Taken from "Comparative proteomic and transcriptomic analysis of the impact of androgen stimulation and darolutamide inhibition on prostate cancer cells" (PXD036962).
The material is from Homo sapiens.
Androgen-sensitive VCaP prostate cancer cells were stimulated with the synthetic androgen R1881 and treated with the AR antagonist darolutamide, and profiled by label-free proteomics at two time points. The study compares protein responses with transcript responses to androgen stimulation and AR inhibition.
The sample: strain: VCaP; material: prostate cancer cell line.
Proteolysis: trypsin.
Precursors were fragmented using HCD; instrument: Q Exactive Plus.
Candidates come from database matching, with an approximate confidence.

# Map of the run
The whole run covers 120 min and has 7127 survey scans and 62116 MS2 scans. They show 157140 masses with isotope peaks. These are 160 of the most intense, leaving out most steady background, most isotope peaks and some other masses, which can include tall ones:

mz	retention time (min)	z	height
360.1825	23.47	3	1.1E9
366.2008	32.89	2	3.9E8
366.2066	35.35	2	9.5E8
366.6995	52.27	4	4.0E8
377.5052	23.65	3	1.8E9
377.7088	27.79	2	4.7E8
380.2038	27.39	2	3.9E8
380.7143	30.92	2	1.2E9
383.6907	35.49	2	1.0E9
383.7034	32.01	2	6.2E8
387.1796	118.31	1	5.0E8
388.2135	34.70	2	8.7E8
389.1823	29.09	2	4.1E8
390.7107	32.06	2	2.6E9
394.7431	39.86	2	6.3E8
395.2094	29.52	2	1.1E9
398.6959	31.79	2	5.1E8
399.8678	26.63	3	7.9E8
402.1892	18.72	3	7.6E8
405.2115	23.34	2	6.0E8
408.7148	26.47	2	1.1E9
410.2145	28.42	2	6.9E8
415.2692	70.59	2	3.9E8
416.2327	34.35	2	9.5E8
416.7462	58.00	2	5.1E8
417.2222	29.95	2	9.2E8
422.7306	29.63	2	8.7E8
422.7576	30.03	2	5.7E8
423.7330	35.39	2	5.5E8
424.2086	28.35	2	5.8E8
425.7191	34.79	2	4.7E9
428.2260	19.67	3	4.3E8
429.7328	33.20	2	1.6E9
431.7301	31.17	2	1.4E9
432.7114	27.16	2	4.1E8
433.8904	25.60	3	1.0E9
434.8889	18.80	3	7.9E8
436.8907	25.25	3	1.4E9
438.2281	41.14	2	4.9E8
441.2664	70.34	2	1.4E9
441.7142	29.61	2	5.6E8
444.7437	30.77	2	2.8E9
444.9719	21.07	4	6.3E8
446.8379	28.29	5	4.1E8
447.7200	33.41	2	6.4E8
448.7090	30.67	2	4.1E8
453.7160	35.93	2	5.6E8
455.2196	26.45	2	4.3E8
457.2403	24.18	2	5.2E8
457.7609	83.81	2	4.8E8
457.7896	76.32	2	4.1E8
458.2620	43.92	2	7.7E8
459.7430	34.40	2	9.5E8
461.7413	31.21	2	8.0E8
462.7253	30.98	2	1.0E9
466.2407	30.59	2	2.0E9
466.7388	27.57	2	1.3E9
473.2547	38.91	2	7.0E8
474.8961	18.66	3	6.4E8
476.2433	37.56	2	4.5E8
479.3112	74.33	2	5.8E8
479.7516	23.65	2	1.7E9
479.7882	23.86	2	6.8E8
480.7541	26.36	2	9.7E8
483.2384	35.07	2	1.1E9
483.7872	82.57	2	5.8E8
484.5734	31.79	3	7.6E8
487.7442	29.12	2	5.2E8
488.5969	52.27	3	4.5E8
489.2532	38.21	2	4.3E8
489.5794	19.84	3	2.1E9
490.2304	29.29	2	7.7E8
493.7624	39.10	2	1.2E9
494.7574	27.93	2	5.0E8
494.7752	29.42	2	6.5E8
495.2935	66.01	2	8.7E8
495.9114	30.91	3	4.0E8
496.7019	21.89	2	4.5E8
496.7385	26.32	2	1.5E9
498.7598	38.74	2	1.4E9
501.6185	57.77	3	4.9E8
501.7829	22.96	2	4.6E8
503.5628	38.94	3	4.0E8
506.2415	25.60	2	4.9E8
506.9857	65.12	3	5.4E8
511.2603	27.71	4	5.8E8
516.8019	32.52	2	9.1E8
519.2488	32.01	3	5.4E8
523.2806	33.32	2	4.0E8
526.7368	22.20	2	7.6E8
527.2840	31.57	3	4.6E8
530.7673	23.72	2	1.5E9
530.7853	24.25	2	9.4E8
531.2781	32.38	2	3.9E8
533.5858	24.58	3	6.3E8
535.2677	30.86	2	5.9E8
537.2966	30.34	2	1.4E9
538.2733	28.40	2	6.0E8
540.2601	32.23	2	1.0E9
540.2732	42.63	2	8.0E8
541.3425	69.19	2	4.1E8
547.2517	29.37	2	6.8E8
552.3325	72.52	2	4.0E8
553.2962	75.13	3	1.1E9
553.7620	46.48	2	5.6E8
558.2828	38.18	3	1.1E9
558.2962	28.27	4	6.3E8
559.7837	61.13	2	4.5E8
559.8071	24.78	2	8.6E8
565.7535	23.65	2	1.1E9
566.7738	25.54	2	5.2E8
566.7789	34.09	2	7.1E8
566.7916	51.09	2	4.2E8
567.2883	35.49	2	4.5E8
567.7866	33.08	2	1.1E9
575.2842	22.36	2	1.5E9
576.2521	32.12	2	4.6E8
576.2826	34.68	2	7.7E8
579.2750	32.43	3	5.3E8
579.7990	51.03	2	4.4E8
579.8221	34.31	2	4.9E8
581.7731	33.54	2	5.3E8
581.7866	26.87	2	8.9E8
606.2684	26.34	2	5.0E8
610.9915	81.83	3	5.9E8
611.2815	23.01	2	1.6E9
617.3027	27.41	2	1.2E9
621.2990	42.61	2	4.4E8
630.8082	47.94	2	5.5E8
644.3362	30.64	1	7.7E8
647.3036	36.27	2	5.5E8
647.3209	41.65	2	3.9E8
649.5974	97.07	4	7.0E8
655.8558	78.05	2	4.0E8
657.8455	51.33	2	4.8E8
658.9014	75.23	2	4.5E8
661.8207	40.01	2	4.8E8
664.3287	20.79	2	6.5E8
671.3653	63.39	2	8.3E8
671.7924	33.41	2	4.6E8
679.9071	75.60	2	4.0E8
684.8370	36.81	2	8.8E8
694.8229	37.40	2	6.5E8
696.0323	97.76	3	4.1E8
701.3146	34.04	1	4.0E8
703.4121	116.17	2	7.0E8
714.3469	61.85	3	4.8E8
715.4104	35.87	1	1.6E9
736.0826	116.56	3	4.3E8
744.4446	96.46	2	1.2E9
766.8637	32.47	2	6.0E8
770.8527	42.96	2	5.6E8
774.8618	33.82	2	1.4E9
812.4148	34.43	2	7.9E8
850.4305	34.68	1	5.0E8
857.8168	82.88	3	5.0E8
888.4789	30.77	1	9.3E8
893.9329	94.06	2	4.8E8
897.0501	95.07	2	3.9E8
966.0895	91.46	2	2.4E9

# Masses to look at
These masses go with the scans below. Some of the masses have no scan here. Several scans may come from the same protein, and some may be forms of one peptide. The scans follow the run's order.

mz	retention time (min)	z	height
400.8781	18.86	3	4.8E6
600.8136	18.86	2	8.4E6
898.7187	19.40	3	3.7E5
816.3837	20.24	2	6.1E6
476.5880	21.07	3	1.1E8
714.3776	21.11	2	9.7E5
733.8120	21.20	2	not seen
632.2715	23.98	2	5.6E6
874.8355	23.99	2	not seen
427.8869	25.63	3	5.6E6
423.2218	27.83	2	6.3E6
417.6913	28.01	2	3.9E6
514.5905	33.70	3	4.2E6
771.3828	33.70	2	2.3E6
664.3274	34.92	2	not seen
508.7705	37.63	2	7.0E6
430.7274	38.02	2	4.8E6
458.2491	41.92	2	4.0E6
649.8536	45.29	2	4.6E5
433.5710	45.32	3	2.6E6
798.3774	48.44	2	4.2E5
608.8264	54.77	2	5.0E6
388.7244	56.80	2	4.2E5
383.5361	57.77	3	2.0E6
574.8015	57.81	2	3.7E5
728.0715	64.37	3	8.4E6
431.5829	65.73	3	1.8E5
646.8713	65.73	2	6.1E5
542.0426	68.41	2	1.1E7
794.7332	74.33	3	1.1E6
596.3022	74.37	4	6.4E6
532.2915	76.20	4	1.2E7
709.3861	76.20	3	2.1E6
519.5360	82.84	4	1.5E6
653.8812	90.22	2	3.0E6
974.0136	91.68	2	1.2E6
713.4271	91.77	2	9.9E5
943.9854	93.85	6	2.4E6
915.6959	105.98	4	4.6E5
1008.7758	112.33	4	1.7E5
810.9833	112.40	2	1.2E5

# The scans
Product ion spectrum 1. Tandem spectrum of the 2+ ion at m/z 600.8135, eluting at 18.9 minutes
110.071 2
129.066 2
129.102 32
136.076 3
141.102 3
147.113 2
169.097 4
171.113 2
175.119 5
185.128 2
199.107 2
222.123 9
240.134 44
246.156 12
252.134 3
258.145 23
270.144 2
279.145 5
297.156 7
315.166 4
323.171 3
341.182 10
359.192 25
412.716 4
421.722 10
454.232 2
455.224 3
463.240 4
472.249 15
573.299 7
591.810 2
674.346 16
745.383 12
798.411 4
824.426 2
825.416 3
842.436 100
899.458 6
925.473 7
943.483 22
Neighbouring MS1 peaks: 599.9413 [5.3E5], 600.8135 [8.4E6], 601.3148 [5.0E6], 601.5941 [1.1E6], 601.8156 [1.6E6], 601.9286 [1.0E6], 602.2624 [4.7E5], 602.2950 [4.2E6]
Candidate: EKTPATTPEAR [99%]
Protein: THO complex subunit 2 (THOC2, Q8NI27)
Fragment ions: 175.119 (y1), 246.156 (y2), 472.249 (y4), 573.299 (y5), 674.346 (y6), 745.383 (y7), 842.436 (y8), 421.722 (y8²⁺), 943.483 (y9), 258.145 (b2), 359.192 (b3), 455.224 (y4-NH3), 824.426 (y8-H2O), 825.416 (y8-NH3), 412.716 (y8-H2O²⁺), 925.473 (y9-H2O), 463.240 (y9-H2O²⁺), 240.134 (b2-H2O), 341.182 (b3-H2O), 591.810 (precursor-H2O²⁺), 141.102 (internal-PA-CO), 169.097 (internal-PA), 171.113 (internal-TP-CO), 199.107 (internal-TP), 252.134 (internal-TPA-H2O), 270.144 (internal-TPA)

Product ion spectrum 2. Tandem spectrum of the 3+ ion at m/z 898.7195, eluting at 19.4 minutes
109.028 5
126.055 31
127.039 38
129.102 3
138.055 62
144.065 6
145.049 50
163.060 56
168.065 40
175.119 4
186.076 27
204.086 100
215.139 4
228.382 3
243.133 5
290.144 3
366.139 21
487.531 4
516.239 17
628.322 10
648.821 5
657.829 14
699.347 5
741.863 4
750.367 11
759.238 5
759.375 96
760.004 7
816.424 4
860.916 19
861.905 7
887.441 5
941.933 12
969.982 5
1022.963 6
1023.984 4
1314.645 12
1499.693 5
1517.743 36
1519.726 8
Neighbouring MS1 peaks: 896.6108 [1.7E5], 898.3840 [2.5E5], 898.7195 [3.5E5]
Candidate: EIAN[+1378.4757]ATAKPEDR with an M+1 precursor [90%]
Protein: Neprilysin (MME, P08473)
Fragment ions: 175.119 (y1), 290.144 (y2), 516.239 (y4), 816.424 (y7), 887.441 (y8), 243.133 (b2), 215.139 (a2), 138.055 (ox HexNAc fragment), 144.065 (ox HexNAc fragment), 168.065 (ox HexNAc-2H2O), 186.076 (ox HexNAc-H2O), 204.086 (ox HexNAc), 366.139 (ox HexHexNAc), 657.829 (Y0²⁺), 759.375 (Y1²⁺), 860.916 (Y2²⁺), 941.933 (Y3²⁺), 1022.963 (Y4²⁺), 1314.645 (Y0), 1517.743 (Y1)

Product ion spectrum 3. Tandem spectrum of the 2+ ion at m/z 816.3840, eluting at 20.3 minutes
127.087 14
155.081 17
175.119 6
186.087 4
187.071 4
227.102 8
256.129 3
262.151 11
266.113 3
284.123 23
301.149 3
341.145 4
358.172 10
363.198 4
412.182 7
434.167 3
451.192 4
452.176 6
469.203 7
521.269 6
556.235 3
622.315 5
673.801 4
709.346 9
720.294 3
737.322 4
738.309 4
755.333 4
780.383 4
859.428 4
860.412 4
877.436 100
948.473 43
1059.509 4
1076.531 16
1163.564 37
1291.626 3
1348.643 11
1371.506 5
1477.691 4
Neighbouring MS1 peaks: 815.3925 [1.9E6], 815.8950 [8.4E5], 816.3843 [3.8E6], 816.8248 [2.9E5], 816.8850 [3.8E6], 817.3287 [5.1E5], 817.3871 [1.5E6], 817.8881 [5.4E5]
Candidate: GPEGQSQAPASTSASTR [99%]
Protein: A-kinase anchor protein 13 (AKAP13, Q12802)
Fragment ions: 175.119 (y1), 363.198 (y3), 521.269 (y5), 622.315 (y6), 709.346 (y7), 780.383 (y8), 877.436 (y9), 948.473 (y10), 1076.531 (y11), 1163.564 (y12), 1291.626 (y13), 1348.643 (y14), 1477.691 (y15), 155.081 (b2), 284.123 (b3), 341.145 (b4), 469.203 (b5), 556.235 (b6), 755.333 (b8), 859.428 (y9-H2O), 860.412 (y9-NH3), 1059.509 (y11-NH3), 266.113 (b3-H2O), 451.192 (b5-H2O), 452.176 (b5-NH3), 737.322 (b8-H2O), 738.309 (b8-NH3), 127.087 (a2), 256.129 (a3), 186.087 (internal-GQ), 187.071 (internal-EG), 227.102 (internal-PE), 412.182 (internal-PEGQ)

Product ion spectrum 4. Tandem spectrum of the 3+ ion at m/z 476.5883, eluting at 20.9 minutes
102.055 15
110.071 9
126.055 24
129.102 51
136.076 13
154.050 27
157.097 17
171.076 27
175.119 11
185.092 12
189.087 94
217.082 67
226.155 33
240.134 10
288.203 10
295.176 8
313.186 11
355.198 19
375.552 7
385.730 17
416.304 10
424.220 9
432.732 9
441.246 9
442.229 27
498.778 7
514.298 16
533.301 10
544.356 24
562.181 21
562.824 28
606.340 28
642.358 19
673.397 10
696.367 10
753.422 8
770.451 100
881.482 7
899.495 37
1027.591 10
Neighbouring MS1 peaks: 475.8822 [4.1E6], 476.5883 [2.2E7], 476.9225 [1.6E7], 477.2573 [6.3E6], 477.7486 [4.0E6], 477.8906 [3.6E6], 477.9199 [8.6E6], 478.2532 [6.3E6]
Candidate: SESPKEPEQLRK [99%]
Protein: Heterogeneous nuclear ribonucleoprotein A1 (HNRNPA1, P09651) (or a close relative)
Fragment ions: 544.356 (y4), 673.397 (y5), 770.451 (y6), 385.730 (y6²⁺), 899.495 (y7), 1027.591 (y8), 514.298 (y8²⁺), 562.824 (y9²⁺), 375.552 (y9³⁺), 606.340 (y10²⁺), 217.082 (b2), 129.102 (y1-H2O), 753.422 (y6-NH3), 881.482 (y7-H2O), 441.246 (y7-H2O²⁺), 189.087 (a2), 157.097 (internal-SP-CO), 185.092 (internal-SP), 226.155 (internal-PK), 295.176 (internal-SPK-H2O), 313.186 (internal-SPK), 355.198 (internal-PKE), 442.229 (internal-ESPK), 102.055 (immonium E)

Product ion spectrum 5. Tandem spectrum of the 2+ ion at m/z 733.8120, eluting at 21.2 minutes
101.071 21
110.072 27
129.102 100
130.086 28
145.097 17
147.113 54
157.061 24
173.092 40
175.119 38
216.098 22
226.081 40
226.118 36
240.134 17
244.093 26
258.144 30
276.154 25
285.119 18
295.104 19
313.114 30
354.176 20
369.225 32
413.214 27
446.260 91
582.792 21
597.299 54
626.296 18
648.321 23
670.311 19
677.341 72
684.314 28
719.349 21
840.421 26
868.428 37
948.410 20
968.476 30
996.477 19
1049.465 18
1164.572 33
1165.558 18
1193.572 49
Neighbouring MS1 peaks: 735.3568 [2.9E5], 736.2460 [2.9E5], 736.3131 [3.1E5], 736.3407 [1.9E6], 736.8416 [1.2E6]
Candidate: [+27.9949]-GASSSTNDASDPTTK [85%]
Protein: Carboxypeptidase D (CPD, O75976)
Fragment ions: 147.113 (y1), 446.260 (y4), 648.321 (y6), 719.349 (y7), 948.410 (y9), 1049.465 (y10), 157.061 (b2), 244.093 (b3), 129.102 (y1-H2O), 130.086 (y1-NH3), 226.081 (b3-H2O), 313.114 (b4-H2O), 216.098 (a3)

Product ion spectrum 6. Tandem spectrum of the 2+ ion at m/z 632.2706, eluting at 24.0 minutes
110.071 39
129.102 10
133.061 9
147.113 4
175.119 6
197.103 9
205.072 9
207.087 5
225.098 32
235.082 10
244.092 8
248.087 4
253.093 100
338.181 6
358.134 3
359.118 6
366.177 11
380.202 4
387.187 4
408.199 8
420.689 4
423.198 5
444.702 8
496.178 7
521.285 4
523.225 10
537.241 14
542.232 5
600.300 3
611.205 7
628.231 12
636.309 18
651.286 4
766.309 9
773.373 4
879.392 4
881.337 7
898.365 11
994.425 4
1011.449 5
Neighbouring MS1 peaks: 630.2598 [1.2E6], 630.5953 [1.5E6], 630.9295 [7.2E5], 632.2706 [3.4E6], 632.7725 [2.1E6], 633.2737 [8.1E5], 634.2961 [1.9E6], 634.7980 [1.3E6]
Candidate: [+27.9949]-SHLGNVHDQDN [85%]
Protein: PEST proteolytic signal-containing nuclear protein (PCNP, Q8WW12)
Fragment ions: 133.061 (y1), 248.087 (y2), 628.231 (y5), 898.365 (y8), 1011.449 (y9), 253.093 (b2), 366.177 (b3), 423.198 (b4), 537.241 (b5), 636.309 (b6), 773.373 (b7), 387.187 (b7²⁺), 444.702 (b8²⁺), 358.134 (y3-H2O), 359.118 (y3-NH3), 611.205 (y5-NH3), 881.337 (y8-NH3), 994.425 (y9-NH3), 235.082 (b2-H2O), 225.098 (a2), 338.181 (a3), 244.092 (internal-DQ), 408.199 (internal-GNVH), 496.178 (internal-HDQD), 110.071 (immonium H)

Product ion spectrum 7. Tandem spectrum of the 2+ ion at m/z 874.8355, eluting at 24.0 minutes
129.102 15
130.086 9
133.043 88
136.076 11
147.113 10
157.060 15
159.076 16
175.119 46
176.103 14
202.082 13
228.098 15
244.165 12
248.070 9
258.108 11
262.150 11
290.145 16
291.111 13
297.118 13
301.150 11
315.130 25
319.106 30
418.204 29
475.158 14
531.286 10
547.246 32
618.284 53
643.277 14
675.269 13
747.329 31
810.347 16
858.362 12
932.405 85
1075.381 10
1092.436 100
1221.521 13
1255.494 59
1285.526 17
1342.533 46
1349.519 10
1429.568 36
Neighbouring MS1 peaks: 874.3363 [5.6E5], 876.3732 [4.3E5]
Candidate: TGC[+57.0215]SSYC[+57.0215]GQEAEQDR with an M+1 precursor [99%]
Protein: TBC1 domain family member 30 (TBC1D30, Q9Y2I9)
Fragment ions: 175.119 (y1), 290.145 (y2), 418.204 (y3), 547.246 (y4), 618.284 (y5), 747.329 (y6), 932.405 (y8), 1092.436 (y9), 1255.494 (y10), 1342.533 (y11), 1429.568 (y12), 159.076 (b2), 319.106 (b3), 858.362 (y7-NH3), 475.158 (b5-H2O), 291.111 (a3), 248.070 (internal-C[+57.0215]S), 258.108 (internal-QE), 297.118 (internal-GQE-H2O), 315.130 (internal-GQE), 133.043 (immonium C(cam)), 136.076 (immonium Y)

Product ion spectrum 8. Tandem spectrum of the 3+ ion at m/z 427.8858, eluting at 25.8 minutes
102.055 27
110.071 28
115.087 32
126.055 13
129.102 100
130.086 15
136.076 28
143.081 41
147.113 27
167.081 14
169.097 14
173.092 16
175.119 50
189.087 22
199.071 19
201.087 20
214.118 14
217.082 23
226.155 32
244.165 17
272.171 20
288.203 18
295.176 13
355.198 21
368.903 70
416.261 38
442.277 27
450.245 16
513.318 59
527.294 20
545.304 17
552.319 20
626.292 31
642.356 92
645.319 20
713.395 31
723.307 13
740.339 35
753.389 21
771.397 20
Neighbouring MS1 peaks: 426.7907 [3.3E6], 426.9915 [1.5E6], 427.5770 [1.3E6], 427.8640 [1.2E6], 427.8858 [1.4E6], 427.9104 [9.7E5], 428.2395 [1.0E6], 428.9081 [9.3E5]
Candidate: SES[-18.0106]PKEPEQLR [50%] / S[-18.0106]ESPKEPEQLR [20%] / SE[-18.0106]SPKEPEQLR [15%]
Protein: Heterogeneous nuclear ribonucleoprotein A1 (HNRNPA1, P09651) (or a close relative)
Fragment ions (best match): 175.119 (y1), 288.203 (y2), 416.261 (y3), 545.304 (y4), 642.356 (y5), 771.397 (y6), 450.245 (y7²⁺), 217.082 (b2), 527.294 (y4-H2O), 753.389 (y6-H2O), 199.071 (b2-H2O), 189.087 (a2), 295.176 (internal-S[-18.0106]PK), 355.198 (internal-PKE), 102.055 (immonium E)

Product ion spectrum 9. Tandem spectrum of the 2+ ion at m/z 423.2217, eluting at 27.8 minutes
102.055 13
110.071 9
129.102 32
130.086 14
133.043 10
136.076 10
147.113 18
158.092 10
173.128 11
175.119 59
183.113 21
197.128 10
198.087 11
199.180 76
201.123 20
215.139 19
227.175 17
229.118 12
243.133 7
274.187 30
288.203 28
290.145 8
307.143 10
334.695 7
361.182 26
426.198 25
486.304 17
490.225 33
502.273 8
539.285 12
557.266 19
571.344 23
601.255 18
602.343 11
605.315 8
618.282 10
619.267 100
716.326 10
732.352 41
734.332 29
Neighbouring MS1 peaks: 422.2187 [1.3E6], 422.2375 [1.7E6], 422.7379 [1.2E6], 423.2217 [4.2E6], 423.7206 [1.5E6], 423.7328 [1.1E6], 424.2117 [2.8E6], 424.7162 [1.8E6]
Candidate: LLEEGER [99%]
Protein: GRIP and coiled-coil domain-containing protein 1 (GCC1, Q96CN9)
Fragment ions: 175.119 (y1), 361.182 (y3), 490.225 (y4), 619.267 (y5), 732.352 (y6), 227.175 (b2), 158.092 (y1-NH3), 601.255 (y5-H2O), 199.180 (a2), 215.139 (internal-LE-CO), 243.133 (internal-LE), 102.055 (immonium E)

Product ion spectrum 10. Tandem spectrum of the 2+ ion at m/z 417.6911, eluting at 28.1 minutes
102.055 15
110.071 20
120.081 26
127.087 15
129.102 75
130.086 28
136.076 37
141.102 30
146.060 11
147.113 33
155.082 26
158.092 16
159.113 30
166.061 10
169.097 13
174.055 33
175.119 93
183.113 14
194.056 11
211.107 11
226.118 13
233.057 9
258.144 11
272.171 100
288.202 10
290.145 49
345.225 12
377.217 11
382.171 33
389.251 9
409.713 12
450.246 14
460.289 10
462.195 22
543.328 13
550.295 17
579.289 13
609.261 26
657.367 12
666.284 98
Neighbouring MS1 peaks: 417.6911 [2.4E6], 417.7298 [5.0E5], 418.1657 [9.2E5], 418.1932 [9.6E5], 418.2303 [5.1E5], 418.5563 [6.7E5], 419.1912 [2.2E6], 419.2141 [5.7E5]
Candidate: APGFGDN[+0.9840]R [99%]
Protein: 60 kDa heat shock protein, mitochondrial (HSPD1, P10809)
Fragment ions: 175.119 (y1), 290.145 (y2), 462.195 (y4), 609.261 (y5), 666.284 (y6), 382.171 (y7²⁺), 169.097 (b2), 226.118 (b3), 158.092 (y1-NH3), 141.102 (a2), 127.087 (internal-PG-CO), 155.082 (internal-PG), 120.081 (immonium F)

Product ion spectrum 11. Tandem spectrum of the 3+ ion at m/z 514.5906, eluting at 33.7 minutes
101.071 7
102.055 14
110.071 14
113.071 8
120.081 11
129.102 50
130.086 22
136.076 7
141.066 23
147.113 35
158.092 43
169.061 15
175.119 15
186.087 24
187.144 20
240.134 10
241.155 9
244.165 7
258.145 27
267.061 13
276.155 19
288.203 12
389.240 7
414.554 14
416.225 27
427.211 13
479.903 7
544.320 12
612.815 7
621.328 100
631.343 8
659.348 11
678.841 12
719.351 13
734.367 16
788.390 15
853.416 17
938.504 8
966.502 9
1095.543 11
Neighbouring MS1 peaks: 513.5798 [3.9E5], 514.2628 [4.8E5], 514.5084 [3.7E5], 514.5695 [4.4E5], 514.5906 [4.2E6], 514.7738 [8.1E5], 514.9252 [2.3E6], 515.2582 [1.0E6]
Candidate: NADPERVENQIEK [99%]
Protein: Translation factor GUF1, mitochondrial (GUF1, Q8N442)
Fragment ions: 147.113 (y1), 276.155 (y2), 389.240 (y3), 631.343 (y5), 621.328 (y10²⁺), 414.554 (y10³⁺), 678.841 (y11²⁺), 186.087 (b2), 129.102 (y1-H2O), 130.086 (y1-NH3), 258.145 (y2-H2O), 612.815 (y10-NH3²⁺), 169.061 (b2-NH3), 158.092 (a2), 101.071 (immonium Q), 102.055 (immonium E)

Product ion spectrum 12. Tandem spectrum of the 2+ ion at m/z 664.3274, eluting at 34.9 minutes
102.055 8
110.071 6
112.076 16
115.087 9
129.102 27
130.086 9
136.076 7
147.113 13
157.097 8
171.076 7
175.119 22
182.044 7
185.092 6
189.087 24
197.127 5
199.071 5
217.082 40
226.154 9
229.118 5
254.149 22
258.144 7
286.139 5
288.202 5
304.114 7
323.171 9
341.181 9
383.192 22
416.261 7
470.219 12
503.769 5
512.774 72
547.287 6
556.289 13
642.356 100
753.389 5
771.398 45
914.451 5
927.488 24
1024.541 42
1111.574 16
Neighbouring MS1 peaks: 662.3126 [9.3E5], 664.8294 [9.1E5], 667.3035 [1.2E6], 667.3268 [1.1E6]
Relative to scan 4, the neutral mass is about 100.10 Da lighter. Recurring here: scan 4's b2. Moved by the same mass, divided by the ion's charge: scan 4's y8 to 927.488 (y7 here), y9²⁺ to 512.774 (y8²⁺ here), y10²⁺ to 556.289 (y9²⁺ here).
Candidate: SESPK[+27.9949]EPEQLR [90%]
Protein: Heterogeneous nuclear ribonucleoprotein A1 (HNRNPA1, P09651) (or a close relative)
Fragment ions: 175.119 (y1), 288.202 (y2), 416.261 (y3), 642.356 (y5), 771.398 (y6), 927.488 (y7), 1024.541 (y8), 512.774 (y8²⁺), 1111.574 (y9), 556.289 (y9²⁺), 217.082 (b2), 304.114 (b3), 753.389 (y6-H2O), 503.769 (y8-H2O²⁺), 547.287 (y9-H2O²⁺), 199.071 (b2-H2O), 189.087 (a2), 157.097 (internal-SP-CO), 185.092 (internal-SP), 226.154 (internal-PK[+27.9949]-CO), 254.149 (internal-PK[+27.9949]), 258.144 (internal-K[+27.9949]E-CO), 286.139 (internal-K[+27.9949]E), 323.171 (internal-SPK[+27.9949]-H2O), 341.181 (internal-SPK[+27.9949]), 383.192 (internal-PK[+27.9949]E), 102.055 (immonium E)

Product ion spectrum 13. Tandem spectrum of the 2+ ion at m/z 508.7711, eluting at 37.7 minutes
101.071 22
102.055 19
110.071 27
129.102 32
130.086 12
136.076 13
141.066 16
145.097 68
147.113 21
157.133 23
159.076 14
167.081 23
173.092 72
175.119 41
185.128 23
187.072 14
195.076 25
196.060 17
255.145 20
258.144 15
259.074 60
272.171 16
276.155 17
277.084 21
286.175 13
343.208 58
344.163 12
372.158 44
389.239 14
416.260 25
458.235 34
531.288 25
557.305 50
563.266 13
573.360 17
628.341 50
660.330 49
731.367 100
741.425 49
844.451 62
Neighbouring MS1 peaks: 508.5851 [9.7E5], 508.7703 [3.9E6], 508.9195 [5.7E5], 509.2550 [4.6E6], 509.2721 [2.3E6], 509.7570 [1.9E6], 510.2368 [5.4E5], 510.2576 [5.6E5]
Candidate: TALAEDQLR [99%]
Protein: GRIP and coiled-coil domain-containing protein 1 (GCC1, Q96CN9)
Fragment ions: 175.119 (y1), 416.260 (y3), 531.288 (y4), 660.330 (y5), 731.367 (y6), 844.451 (y7), 173.092 (b2), 286.175 (b3), 145.097 (a2), 101.071 (immonium Q), 102.055 (immonium E)
Probable co-eluting peptide: EM[+15.9949]LAVDAPR (2+), giving 272.171 (y2), 277.084 (b2), 343.208 (y3), 458.235 (y4), 557.305 (y5), 628.341 (y6), 741.425 (y7)

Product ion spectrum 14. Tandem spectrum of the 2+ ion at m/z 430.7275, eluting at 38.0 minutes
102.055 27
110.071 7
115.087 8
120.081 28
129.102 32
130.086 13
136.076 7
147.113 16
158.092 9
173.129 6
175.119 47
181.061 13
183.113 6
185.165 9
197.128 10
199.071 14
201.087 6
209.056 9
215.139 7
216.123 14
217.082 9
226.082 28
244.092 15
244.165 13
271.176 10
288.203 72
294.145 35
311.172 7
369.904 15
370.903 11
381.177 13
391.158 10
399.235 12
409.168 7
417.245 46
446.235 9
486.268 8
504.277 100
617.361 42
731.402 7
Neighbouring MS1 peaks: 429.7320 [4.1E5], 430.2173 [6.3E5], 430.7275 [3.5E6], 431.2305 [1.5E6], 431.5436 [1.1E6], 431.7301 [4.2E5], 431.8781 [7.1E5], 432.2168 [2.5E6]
Candidate: ENLSELR [99%]
Protein: Transmembrane channel-like protein 5 (TMC5, Q6UXY8)
Fragment ions: 175.119 (y1), 288.203 (y2), 417.245 (y3), 504.277 (y4), 617.361 (y5), 731.402 (y6), 244.092 (b2), 158.092 (y1-NH3), 271.176 (y2-NH3), 399.235 (y3-H2O), 486.268 (y4-H2O), 226.082 (b2-H2O), 102.055 (a1), 199.071 (internal-SE-H2O), 217.082 (internal-SE)

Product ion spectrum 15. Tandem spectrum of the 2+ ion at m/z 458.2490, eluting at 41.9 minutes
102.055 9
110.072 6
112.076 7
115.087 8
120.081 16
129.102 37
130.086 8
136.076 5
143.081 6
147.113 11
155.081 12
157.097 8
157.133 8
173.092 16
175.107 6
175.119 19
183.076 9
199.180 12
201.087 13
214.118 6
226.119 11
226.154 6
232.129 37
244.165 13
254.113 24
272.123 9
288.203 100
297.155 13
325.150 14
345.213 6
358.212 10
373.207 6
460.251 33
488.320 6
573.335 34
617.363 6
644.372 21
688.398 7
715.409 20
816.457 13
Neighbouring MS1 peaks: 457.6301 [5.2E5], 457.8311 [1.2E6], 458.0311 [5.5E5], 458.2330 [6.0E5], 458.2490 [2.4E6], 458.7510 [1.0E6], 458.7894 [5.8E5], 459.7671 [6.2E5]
Candidate: EAAALGDIR [75%] / EAAAAVDIR [25%]
Protein: Ankyrin repeat domain-containing protein 40 (ANKRD40, Q6AI12), if the peptide is right
Fragment ions (best match): 175.119 (y1), 288.203 (y2), 460.251 (y4), 573.335 (y5), 644.372 (y6), 715.409 (y7), 358.212 (y7²⁺), 201.087 (b2), 272.123 (b3), 183.076 (b2-H2O), 254.113 (b3-H2O), 325.150 (b4-H2O), 102.055 (a1), 173.092 (a2), 115.087 (internal-AA-CO), 143.081 (internal-AA), 214.118 (internal-AAA)

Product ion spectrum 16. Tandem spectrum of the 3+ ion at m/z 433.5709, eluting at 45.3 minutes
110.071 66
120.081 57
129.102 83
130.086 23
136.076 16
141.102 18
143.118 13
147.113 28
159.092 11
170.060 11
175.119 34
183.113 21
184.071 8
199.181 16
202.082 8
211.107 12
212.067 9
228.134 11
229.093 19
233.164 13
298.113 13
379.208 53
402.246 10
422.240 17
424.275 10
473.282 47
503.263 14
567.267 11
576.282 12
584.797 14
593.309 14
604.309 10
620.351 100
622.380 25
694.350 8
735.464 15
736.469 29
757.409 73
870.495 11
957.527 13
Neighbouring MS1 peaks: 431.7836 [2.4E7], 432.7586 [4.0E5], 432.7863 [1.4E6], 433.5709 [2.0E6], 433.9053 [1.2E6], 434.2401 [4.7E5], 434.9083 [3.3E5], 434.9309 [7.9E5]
Candidate: LNNSLHFAQVR [99%]
Protein: N-alpha-acetyltransferase 25, NatB auxiliary subunit (NAA25, Q14CX7)
Fragment ions: 175.119 (y1), 402.246 (y3), 473.282 (y4), 620.351 (y5), 757.409 (y6), 379.208 (y6²⁺), 870.495 (y7), 957.527 (y8), 593.309 (y10²⁺), 228.134 (b2), 584.797 (y10-NH3²⁺), 211.107 (b2-NH3), 184.071 (internal-NS-H2O), 202.082 (internal-NS), 229.093 (internal-NN), 110.071 (immonium H), 120.081 (immonium F)

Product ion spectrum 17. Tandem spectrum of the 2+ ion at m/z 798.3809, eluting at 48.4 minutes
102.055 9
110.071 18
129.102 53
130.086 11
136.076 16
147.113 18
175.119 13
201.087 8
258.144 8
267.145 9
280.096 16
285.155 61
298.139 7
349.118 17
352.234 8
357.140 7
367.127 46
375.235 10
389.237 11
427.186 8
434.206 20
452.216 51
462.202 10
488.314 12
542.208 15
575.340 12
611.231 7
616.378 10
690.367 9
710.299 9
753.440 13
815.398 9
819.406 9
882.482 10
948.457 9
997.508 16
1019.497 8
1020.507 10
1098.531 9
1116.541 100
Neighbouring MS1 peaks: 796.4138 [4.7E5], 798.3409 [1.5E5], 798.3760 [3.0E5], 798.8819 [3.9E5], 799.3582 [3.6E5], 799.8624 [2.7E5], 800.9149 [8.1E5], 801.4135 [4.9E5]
Candidate: KC[+47.9847]SLPAEEDSVLEK [45%]
Protein: Microtubule-associated protein 4 (MAP4, P27816), if the peptide is right
Fragment ions: 147.113 (y1), 389.237 (y3), 575.340 (y5), 690.367 (y6), 819.406 (y7), 948.457 (y8), 1019.497 (y9), 1116.541 (y10), 280.096 (b2), 367.127 (b3), 129.102 (y1-H2O), 130.086 (y1-NH3), 258.144 (y2-H2O), 1098.531 (y10-H2O), 349.118 (b3-H2O), 462.202 (b4-H2O), 201.087 (internal-AE), 298.139 (internal-PAE), 542.208 (internal-PAEED), 102.055 (immonium E)

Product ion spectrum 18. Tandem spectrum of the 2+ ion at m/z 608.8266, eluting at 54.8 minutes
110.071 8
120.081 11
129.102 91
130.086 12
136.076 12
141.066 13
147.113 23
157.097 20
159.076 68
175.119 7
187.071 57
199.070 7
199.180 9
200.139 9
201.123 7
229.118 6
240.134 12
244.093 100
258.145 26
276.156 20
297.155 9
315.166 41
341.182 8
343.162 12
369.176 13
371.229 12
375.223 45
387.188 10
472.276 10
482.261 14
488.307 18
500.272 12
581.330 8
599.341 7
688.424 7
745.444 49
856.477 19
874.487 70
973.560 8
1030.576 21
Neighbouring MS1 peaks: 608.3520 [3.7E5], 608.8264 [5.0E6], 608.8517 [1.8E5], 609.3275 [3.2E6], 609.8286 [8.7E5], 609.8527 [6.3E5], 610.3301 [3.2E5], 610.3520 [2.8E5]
Candidate: N[+0.9840]AGVEGSLIVEK [98%]
Protein: 60 kDa heat shock protein, mitochondrial (HSPD1, P10809)
Fragment ions: 147.113 (y1), 276.156 (y2), 375.223 (y3), 488.307 (y4), 688.424 (y6), 745.444 (y7), 874.487 (y8), 973.560 (y9), 1030.576 (y10), 187.071 (b2), 244.093 (b3), 343.162 (b4), 129.102 (y1-H2O), 130.086 (y1-NH3), 258.145 (y2-H2O), 856.477 (y8-H2O), 159.076 (a2), 315.166 (a4), 157.097 (internal-GV), 201.123 (internal-SL), 229.118 (internal-VE), 371.229 (internal-GSLI), 387.188 (internal-EGSL)

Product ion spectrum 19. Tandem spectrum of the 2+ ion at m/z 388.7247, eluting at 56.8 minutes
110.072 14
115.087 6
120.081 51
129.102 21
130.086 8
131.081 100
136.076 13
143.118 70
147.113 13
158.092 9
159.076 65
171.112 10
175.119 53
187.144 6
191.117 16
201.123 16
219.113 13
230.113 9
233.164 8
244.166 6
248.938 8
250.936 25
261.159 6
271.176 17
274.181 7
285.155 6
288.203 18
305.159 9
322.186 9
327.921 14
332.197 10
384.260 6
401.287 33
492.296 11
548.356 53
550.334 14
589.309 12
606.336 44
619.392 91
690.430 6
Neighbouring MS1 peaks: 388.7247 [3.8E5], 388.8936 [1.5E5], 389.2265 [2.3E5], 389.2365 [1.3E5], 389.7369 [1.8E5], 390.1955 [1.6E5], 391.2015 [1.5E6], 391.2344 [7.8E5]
Candidate: GINGLFR [95%]
Protein: E3 ubiquitin-protein ligase TRIM36 (TRIM36, Q9NQ86)
Fragment ions: 175.119 (y1), 322.186 (y2), 492.296 (y4), 606.336 (y5), 171.112 (b2), 285.155 (b3), 158.092 (y1-NH3), 305.159 (y2-NH3), 589.309 (y5-NH3), 143.118 (a2), 120.081 (immonium F)

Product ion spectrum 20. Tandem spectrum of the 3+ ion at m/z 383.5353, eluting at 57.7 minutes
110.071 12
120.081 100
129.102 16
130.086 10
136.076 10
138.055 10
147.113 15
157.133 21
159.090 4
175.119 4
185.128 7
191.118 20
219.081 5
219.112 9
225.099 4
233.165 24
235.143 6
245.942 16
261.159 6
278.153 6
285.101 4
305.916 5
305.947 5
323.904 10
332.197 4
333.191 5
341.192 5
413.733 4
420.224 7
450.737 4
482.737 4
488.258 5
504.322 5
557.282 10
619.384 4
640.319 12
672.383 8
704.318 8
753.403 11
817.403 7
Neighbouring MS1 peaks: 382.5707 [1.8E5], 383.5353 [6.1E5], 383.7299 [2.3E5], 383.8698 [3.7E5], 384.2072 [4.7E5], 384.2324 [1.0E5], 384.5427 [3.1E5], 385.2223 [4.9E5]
Candidate: LAFLM[+15.9949]HSWK [99%]
Protein: Cysteine--tRNA ligase, cytoplasmic (CARS1, P49589)
Fragment ions: 147.113 (y1), 333.191 (y2), 420.224 (y3), 557.282 (y4), 704.318 (y5), 817.403 (y6), 482.737 (y7²⁺), 185.128 (b2), 332.197 (b3), 129.102 (y1-H2O), 130.086 (y1-NH3), 640.319 (y5-CH4SO), 753.403 (y6-CH4SO), 450.737 (y7-CH4SO²⁺), 157.133 (a2), 191.118 (internal-AF-CO), 219.112 (internal-AF), 225.099 (internal-HS), 233.165 (internal-FL-CO), 261.159 (internal-FL), 285.101 (internal-M[+15.9949]H), 110.071 (immonium H), 120.081 (immonium F), 159.090 (immonium W)

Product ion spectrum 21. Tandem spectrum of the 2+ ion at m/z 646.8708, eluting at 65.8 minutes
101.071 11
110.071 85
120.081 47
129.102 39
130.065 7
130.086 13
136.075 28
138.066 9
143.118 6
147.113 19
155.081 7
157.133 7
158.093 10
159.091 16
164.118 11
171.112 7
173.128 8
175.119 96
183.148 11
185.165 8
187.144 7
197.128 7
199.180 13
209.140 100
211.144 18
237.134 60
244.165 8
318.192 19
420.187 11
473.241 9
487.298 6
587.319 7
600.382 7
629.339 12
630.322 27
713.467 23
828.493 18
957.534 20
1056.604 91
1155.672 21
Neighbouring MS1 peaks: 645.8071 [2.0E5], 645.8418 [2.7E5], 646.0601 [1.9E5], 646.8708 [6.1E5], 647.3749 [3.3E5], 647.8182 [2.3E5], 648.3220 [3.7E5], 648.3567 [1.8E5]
Candidate: HVVEDLIAQIR [99%]
Protein: Neprilysin (MME, P08473)
Fragment ions: 175.119 (y1), 487.298 (y4), 600.382 (y5), 713.467 (y6), 828.493 (y7), 957.534 (y8), 1056.604 (y9), 1155.672 (y10), 237.134 (b2), 158.093 (y1-NH3), 318.192 (b3-H2O), 209.140 (a2), 101.071 (immonium Q), 110.071 (immonium H)

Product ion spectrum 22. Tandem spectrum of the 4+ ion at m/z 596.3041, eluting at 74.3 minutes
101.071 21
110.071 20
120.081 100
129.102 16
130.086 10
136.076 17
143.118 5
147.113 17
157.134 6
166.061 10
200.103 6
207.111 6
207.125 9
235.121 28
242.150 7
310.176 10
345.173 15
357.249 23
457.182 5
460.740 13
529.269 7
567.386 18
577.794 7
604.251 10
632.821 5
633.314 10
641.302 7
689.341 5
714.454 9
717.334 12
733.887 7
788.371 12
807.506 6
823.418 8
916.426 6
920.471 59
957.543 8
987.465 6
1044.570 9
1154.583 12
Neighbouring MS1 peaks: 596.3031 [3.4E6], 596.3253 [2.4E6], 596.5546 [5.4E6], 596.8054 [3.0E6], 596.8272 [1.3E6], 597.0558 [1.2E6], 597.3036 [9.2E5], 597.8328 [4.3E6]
Candidate: FDFHGIAQALQPHPPESSLYK [99%]
Protein: Transcriptional regulator ERG (ERG, P11308)
Fragment ions: 147.113 (y1), 310.176 (y2), 823.418 (y7), 920.471 (y8), 460.740 (y8²⁺), 529.269 (y9²⁺), 1154.583 (y10), 577.794 (y10²⁺), 733.887 (y13²⁺), 604.251 (b5), 717.334 (b6), 788.371 (b7), 916.426 (b8), 987.465 (b9), 129.102 (y1-H2O), 130.086 (y1-NH3), 632.821 (y11-H2O²⁺), 633.314 (y11-NH3²⁺), 689.341 (a6), 200.103 (internal-AQ), 207.125 (internal-PH-CO), 235.121 (internal-PH), 242.150 (internal-LQ), 457.182 (internal-DFHG), 101.071 (immonium Q), 110.071 (immonium H), 120.081 (immonium F), 136.076 (immonium Y)

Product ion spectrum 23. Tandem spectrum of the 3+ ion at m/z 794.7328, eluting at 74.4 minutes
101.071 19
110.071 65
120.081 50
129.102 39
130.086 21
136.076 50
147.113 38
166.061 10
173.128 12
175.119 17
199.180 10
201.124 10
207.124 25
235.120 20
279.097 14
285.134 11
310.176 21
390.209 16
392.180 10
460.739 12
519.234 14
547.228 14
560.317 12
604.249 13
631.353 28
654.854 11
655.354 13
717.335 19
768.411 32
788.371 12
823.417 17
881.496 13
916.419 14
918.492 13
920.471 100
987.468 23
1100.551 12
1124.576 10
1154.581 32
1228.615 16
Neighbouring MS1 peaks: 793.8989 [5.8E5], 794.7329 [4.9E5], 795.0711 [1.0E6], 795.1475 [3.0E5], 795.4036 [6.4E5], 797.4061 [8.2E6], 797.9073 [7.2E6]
The same neutral mass as scan 22, in a different charge state and at about the same time. The peaks in common include scan 22's b7, b9, y1, y2, y7, y8, y8²⁺ and y10.
Candidate: FDFHGIAQALQPHPPESSLYK [99%]
Protein: Transcriptional regulator ERG (ERG, P11308)
Fragment ions: 147.113 (y1), 310.176 (y2), 823.417 (y7), 920.471 (y8), 460.739 (y8²⁺), 1154.581 (y10), 918.492 (y17²⁺), 547.228 (b4), 604.249 (b5), 717.335 (b6), 788.371 (b7), 987.468 (b9), 1100.551 (b10), 1228.615 (b11), 129.102 (y1-H2O), 130.086 (y1-NH3), 519.234 (a4), 173.128 (internal-SL-CO), 201.124 (internal-SL), 207.124 (internal-PH-CO), 235.120 (internal-PH), 285.134 (internal-FH), 101.071 (immonium Q), 110.071 (immonium H), 120.081 (immonium F), 136.076 (immonium Y)

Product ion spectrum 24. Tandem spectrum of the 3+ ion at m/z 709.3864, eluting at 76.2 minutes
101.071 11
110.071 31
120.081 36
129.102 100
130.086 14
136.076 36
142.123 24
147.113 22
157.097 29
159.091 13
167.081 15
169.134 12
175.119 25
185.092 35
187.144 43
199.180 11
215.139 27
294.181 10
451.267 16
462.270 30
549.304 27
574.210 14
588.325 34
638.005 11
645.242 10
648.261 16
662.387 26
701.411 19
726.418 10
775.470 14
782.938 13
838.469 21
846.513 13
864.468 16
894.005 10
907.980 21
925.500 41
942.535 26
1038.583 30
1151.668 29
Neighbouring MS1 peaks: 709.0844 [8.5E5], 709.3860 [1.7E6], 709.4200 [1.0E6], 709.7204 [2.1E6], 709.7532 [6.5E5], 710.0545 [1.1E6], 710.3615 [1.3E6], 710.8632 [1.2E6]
Candidate: LTPSYNADILLSHLHYLR [99%]
Protein: Transcriptional regulator ERG (ERG, P11308)
Fragment ions: 175.119 (y1), 451.267 (y3), 588.325 (y4), 701.411 (y5), 838.469 (y6), 925.500 (y7), 1038.583 (y8), 1151.668 (y9), 782.938 (y13²⁺), 864.468 (y14²⁺), 907.980 (y15²⁺), 638.005 (y16³⁺), 215.139 (b2), 294.181 (b3-H2O), 187.144 (a2), 157.097 (internal-PS-CO), 167.081 (internal-PS-H2O), 185.092 (internal-PS), 648.261 (internal-PSYNAD), 110.071 (immonium H), 136.076 (immonium Y)

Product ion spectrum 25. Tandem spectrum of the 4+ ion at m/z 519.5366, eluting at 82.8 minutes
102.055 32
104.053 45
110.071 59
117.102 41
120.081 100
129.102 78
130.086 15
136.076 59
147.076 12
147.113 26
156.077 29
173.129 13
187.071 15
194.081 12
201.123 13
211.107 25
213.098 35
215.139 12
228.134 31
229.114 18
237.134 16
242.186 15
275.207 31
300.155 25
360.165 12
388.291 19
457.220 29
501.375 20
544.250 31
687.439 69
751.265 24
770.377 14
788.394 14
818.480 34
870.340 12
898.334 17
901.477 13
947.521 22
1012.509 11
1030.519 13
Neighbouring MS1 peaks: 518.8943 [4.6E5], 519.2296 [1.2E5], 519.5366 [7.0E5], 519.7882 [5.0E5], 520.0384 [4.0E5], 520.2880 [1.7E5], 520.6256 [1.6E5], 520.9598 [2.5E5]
Candidate: VQSSYLHSLLEMGELLKK [90%]
Protein: N-alpha-acetyltransferase 25, NatB auxiliary subunit (NAA25, Q14CX7)
Fragment ions: 147.113 (y1), 275.207 (y2), 388.291 (y3), 501.375 (y4), 687.439 (y6), 818.480 (y7), 947.521 (y8), 228.134 (b2), 129.102 (y1-H2O), 130.086 (y1-NH3), 211.107 (b2-NH3), 173.129 (internal-SL-CO), 187.071 (internal-GE), 201.123 (internal-SL), 242.186 (internal-LK), 300.155 (internal-GEL), 102.055 (immonium E), 104.053 (immonium M), 110.071 (immonium H), 136.076 (immonium Y)

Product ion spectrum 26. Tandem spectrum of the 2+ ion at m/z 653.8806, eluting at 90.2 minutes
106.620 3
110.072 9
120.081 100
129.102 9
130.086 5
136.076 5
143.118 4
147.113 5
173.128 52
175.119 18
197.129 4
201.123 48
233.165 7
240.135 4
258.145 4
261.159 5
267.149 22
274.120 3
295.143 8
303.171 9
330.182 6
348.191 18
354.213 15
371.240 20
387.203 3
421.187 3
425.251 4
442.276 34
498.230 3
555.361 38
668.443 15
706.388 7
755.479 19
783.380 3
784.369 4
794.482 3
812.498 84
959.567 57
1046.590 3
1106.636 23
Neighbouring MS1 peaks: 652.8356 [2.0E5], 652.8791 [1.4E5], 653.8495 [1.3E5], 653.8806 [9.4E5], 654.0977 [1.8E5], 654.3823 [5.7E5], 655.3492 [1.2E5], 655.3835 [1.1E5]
Candidate: SLFFGSILAPVR [99%]
Protein: Cell cycle checkpoint control protein RAD9A (RAD9A, Q99638)
Fragment ions: 175.119 (y1), 371.240 (y3), 442.276 (y4), 555.361 (y5), 668.443 (y6), 755.479 (y7), 812.498 (y8), 959.567 (y9), 1106.636 (y10), 201.123 (b2), 348.191 (b3), 354.213 (y3-NH3), 425.251 (y4-NH3), 794.482 (y8-H2O), 330.182 (b3-H2O), 173.128 (a2), 197.129 (internal-PV), 233.165 (internal-LF-CO), 240.135 (internal-GSI-H2O), 258.145 (internal-GSI), 261.159 (internal-LF), 267.149 (internal-FF-CO), 295.143 (internal-FF), 120.081 (immonium F)

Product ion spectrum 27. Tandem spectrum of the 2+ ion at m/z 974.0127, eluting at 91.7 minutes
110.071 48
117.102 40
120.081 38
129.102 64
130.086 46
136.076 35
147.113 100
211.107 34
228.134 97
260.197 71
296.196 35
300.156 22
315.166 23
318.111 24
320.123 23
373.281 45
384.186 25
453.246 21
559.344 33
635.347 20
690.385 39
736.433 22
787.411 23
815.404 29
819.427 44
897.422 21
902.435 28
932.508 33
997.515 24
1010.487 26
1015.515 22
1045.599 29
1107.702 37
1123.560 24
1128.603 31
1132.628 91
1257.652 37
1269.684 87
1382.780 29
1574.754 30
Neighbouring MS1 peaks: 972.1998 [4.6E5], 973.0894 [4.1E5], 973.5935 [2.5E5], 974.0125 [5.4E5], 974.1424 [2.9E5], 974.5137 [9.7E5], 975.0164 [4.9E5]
Compared with scan 25, this peptide measures about 128.11 Da lighter. The peaks in common include that scan's b2 and y1. Shifted by that mass: scan 25's y6 to 559.344 (y5 here), y7 to 690.385 (y6 here), y8 to 819.427 (y7 here).
Candidate: VQSSYLHSLLEMGELLK [90%]
Protein: N-alpha-acetyltransferase 25, NatB auxiliary subunit (NAA25, Q14CX7)
Fragment ions: 147.113 (y1), 260.197 (y2), 373.281 (y3), 559.344 (y5), 690.385 (y6), 819.427 (y7), 932.508 (y8), 1045.599 (y9), 1132.628 (y10), 1269.684 (y11), 635.347 (y11²⁺), 1382.780 (y12), 228.134 (b2), 315.166 (b3), 815.404 (b7), 902.435 (b8), 1015.515 (b9), 1128.603 (b10), 1257.652 (b11), 1574.754 (b14), 129.102 (y1-H2O), 130.086 (y1-NH3), 211.107 (b2-NH3), 384.186 (b4-H2O), 997.515 (b9-H2O), 787.411 (a7), 300.156 (internal-GEL), 318.111 (internal-EMG), 110.071 (immonium H), 136.076 (immonium Y)

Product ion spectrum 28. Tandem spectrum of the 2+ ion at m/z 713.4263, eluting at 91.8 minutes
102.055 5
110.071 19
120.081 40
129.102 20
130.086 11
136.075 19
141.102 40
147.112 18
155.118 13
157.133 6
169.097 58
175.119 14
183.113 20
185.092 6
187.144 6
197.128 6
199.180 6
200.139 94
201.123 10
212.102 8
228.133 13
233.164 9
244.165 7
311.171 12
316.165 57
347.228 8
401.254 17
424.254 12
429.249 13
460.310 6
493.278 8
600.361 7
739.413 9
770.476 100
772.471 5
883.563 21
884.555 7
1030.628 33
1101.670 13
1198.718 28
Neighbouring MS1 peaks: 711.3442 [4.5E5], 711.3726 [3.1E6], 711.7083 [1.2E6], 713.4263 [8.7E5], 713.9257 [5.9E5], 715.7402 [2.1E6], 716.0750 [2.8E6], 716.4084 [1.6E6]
Candidate: NIPAFLPNVLSLK [99%]
Protein: Lysine-specific demethylase 5A (KDM5A, P29375)
Fragment ions: 147.112 (y1), 347.228 (y3), 460.310 (y4), 770.476 (y7), 883.563 (y8), 1030.628 (y9), 1101.670 (y10), 1198.718 (y11), 228.133 (b2), 129.102 (y1-H2O), 130.086 (y1-NH3), 200.139 (a2), 141.102 (internal-PA-CO), 169.097 (internal-PA), 183.113 (internal-LS-H2O), 201.123 (internal-LS), 212.102 (internal-PN), 311.171 (internal-PNV), 316.165 (internal-PAF), 424.254 (internal-LPNV), 429.249 (internal-IPAF), 120.081 (immonium F)

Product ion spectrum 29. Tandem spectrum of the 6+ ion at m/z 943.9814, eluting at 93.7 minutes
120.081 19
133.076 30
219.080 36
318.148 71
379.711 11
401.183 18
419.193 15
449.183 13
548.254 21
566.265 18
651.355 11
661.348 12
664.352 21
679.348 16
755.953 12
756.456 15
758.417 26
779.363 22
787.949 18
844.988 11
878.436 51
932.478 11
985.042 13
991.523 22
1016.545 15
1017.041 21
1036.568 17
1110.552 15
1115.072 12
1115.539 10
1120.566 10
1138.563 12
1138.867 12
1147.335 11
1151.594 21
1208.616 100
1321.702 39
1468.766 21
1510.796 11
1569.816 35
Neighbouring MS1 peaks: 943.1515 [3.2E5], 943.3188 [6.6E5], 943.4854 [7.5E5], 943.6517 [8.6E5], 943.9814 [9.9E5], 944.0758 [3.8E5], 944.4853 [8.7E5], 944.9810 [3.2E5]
Candidate: no reliable match

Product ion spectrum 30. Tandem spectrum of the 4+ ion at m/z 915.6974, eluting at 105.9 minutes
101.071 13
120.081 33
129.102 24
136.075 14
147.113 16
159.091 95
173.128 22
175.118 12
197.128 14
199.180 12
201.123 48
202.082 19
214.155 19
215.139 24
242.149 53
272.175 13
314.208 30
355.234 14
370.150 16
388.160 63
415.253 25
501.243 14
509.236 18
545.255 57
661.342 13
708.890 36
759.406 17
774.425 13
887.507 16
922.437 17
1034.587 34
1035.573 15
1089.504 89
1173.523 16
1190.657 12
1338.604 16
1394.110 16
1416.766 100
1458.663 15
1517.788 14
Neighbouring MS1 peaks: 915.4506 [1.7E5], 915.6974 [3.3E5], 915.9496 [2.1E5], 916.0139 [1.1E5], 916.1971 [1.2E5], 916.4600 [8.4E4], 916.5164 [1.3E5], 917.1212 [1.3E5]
Candidate: NSWIQIIQDTINTLNRDEDEGIPSENEEEKK with an M+2 precursor [50%]
Protein: A-kinase anchor protein 13 (AKAP13, Q12802), if the peptide is right
Fragment ions: 147.113 (y1), 1089.504 (y9), 545.255 (y9²⁺), 202.082 (b2), 388.160 (b3), 501.243 (b4), 129.102 (y1-H2O), 370.150 (b3-H2O), 355.234 (internal-IQI), 101.071 (immonium Q), 159.091 (immonium W)

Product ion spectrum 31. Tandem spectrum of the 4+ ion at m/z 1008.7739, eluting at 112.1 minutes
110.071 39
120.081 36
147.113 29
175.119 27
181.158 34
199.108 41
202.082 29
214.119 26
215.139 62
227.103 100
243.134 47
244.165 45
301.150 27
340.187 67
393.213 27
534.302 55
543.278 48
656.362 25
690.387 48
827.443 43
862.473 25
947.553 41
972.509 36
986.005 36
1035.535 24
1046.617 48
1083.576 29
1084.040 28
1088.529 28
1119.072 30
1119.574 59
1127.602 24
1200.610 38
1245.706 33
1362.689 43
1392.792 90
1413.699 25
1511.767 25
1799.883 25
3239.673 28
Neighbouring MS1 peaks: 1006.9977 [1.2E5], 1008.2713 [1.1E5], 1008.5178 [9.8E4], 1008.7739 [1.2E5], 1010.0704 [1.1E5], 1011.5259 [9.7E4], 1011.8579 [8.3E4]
Candidate: ELAPELFESQPDLLHQLVTIMNPN[+0.9840]VLMEHGVPVYR with an M+2 precursor [80%] / ELAPELFESQPDLLHQLVTIMN[+0.9840]PNVLMEHGVPVYR with an M+2 precursor [5%]
Protein: Lysine-specific demethylase 5A (KDM5A, P29375)
Fragment ions (best match): 175.119 (y1), 534.302 (y4), 690.387 (y6), 827.443 (y7), 1200.610 (y10), 1511.767 (y13), 986.005 (y17²⁺), 1035.535 (y18²⁺), 243.134 (b2), 1083.576 (y19-NH3²⁺), 393.213 (b4-H2O), 972.509 (b17-NH3²⁺), 215.139 (a2), 340.187 (internal-PEL), 110.071 (immonium H), 120.081 (immonium F)

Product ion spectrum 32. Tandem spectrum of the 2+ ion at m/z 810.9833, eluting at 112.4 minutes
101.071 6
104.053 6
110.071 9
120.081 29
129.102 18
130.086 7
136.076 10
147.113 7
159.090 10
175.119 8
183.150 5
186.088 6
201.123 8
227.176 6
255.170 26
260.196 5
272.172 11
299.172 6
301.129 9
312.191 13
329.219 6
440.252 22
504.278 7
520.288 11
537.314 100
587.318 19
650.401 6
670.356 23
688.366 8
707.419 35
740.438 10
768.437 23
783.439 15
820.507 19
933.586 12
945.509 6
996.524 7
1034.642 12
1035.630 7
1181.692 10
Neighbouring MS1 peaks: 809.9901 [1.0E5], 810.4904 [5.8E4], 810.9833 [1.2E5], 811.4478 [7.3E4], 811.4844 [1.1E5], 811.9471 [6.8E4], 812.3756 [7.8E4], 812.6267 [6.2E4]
Candidate: [+27.9949]-LLGQFTLIGIPPAPR [90%]
Protein: Stress-70 protein, mitochondrial (HSPA9, P38646)
Fragment ions: 175.119 (y1), 272.172 (y2), 537.314 (y5), 650.401 (y6), 707.419 (y7), 820.507 (y8), 933.586 (y9), 1034.642 (y10), 740.438 (y14²⁺), 255.170 (b2), 312.191 (b3), 440.252 (b4), 587.318 (b5), 688.366 (b6), 1181.692 (b11), 520.288 (y5-NH3), 670.356 (b6-H2O), 783.439 (b7-H2O), 227.176 (a2), 186.088 (internal-GQ), 299.172 (internal-LGQ), 101.071 (immonium Q), 120.081 (immonium F)

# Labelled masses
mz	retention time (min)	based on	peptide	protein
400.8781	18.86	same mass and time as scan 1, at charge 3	EKTPATTPEAR	THOC2
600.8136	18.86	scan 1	EKTPATTPEAR	THOC2
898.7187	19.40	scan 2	EIAN[+1378.4757]ATAKPEDR with an M+1 precursor	MME
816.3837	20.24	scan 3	GPEGQSQAPASTSASTR	AKAP13
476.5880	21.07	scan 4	SESPKEPEQLRK	HNRNPA1 (or a close relative)
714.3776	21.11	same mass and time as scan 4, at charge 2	SESPKEPEQLRK	HNRNPA1 (or a close relative)
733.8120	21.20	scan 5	[+27.9949]-GASSSTNDASDPTTK	CPD
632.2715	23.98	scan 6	[+27.9949]-SHLGNVHDQDN	PCNP
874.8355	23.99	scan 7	TGC[+57.0215]SSYC[+57.0215]GQEAEQDR with an M+1 precursor	TBC1D30
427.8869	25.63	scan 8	SES[-18.0106]PKEPEQLR (site uncertain)	HNRNPA1 (or a close relative)
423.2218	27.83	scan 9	LLEEGER	GCC1
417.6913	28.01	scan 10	APGFGDN[+0.9840]R	HSPD1
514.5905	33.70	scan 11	NADPERVENQIEK	GUF1
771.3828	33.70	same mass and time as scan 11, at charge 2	NADPERVENQIEK	GUF1
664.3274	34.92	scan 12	SESPK[+27.9949]EPEQLR	HNRNPA1 (or a close relative)
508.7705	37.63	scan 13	TALAEDQLR	GCC1
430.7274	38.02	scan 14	ENLSELR	TMC5
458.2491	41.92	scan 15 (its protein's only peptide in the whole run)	EAAALGDIR (uncertain)	ANKRD40, if the peptide is right (rests on one peptide)
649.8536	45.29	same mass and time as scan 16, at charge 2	LNNSLHFAQVR	NAA25
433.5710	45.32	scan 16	LNNSLHFAQVR	NAA25
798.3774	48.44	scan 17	KC[+47.9847]SLPAEEDSVLEK (only a guess)	MAP4, if the peptide is right
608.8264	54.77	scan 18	N[+0.9840]AGVEGSLIVEK	HSPD1
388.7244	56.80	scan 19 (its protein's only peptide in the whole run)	GINGLFR	TRIM36 (rests on one peptide)
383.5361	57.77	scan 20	LAFLM[+15.9949]HSWK	CARS1
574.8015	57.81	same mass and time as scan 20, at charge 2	LAFLM[+15.9949]HSWK	CARS1
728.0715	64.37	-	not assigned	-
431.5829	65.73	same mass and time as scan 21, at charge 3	HVVEDLIAQIR	MME
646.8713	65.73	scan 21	HVVEDLIAQIR	MME
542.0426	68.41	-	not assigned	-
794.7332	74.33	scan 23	FDFHGIAQALQPHPPESSLYK	ERG
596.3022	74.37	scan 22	FDFHGIAQALQPHPPESSLYK	ERG
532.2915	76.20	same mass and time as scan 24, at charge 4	LTPSYNADILLSHLHYLR	ERG
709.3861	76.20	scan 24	LTPSYNADILLSHLHYLR	ERG
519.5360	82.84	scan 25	VQSSYLHSLLEMGELLKK	NAA25
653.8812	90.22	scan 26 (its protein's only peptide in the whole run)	SLFFGSILAPVR	RAD9A (rests on one peptide)
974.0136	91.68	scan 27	VQSSYLHSLLEMGELLK	NAA25
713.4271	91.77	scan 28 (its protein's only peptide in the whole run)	NIPAFLPNVLSLK	KDM5A (rests on one peptide)
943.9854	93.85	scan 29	not assigned	-
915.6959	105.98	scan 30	NSWIQIIQDTINTLNRDEDEGIPSENEEEKK with an M+2 precursor (uncertain)	AKAP13, if the peptide is right
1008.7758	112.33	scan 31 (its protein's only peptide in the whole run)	ELAPELFESQPDLLHQLVTIMNPN[+0.9840]VLMEHGVPVYR with an M+2 precursor (uncertain)	KDM5A (rests on one peptide)
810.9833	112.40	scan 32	[+27.9949]-LLGQFTLIGIPPAPR	HSPA9

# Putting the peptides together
- Scans 2 and 21: 2 peptides of Neprilysin (MME, P08473). These scans cover residues 282-293 and 438-448 of its 750 residues.
- Scans 4, 8 and 12: 2 peptides of Heterogeneous nuclear ribonucleoprotein A1 (HNRNPA1, P09651). These scans cover residues 4-15 of its 372 residues. Each could also come from a close relative.
- Scans 9 and 13: 2 peptides of GRIP and coiled-coil domain-containing protein 1 (GCC1, Q96CN9). These scans cover residues 345-353 and 688-694 of its 775 residues.
- Scans 10 and 18: 2 peptides of 60 kDa heat shock protein, mitochondrial (HSPD1, P10809). These scans cover residues 302-309 and 482-493 of its 573 residues.
- Scans 16, 25 and 27: 3 peptides of N-alpha-acetyltransferase 25, NatB auxiliary subunit (NAA25, Q14CX7). These scans cover residues 603-613 and 945-962 of its 972 residues.
- Scans 22, 23 and 24: 2 peptides of Transcriptional regulator ERG (ERG, P11308). These scans cover residues 179-196 and 390-410 of its 479 residues.
- Scans 28 and 31: 2 peptides of Lysine-specific demethylase 5A (KDM5A, P29375). These scans cover residues 520-554 and 983-995 of its 1690 residues.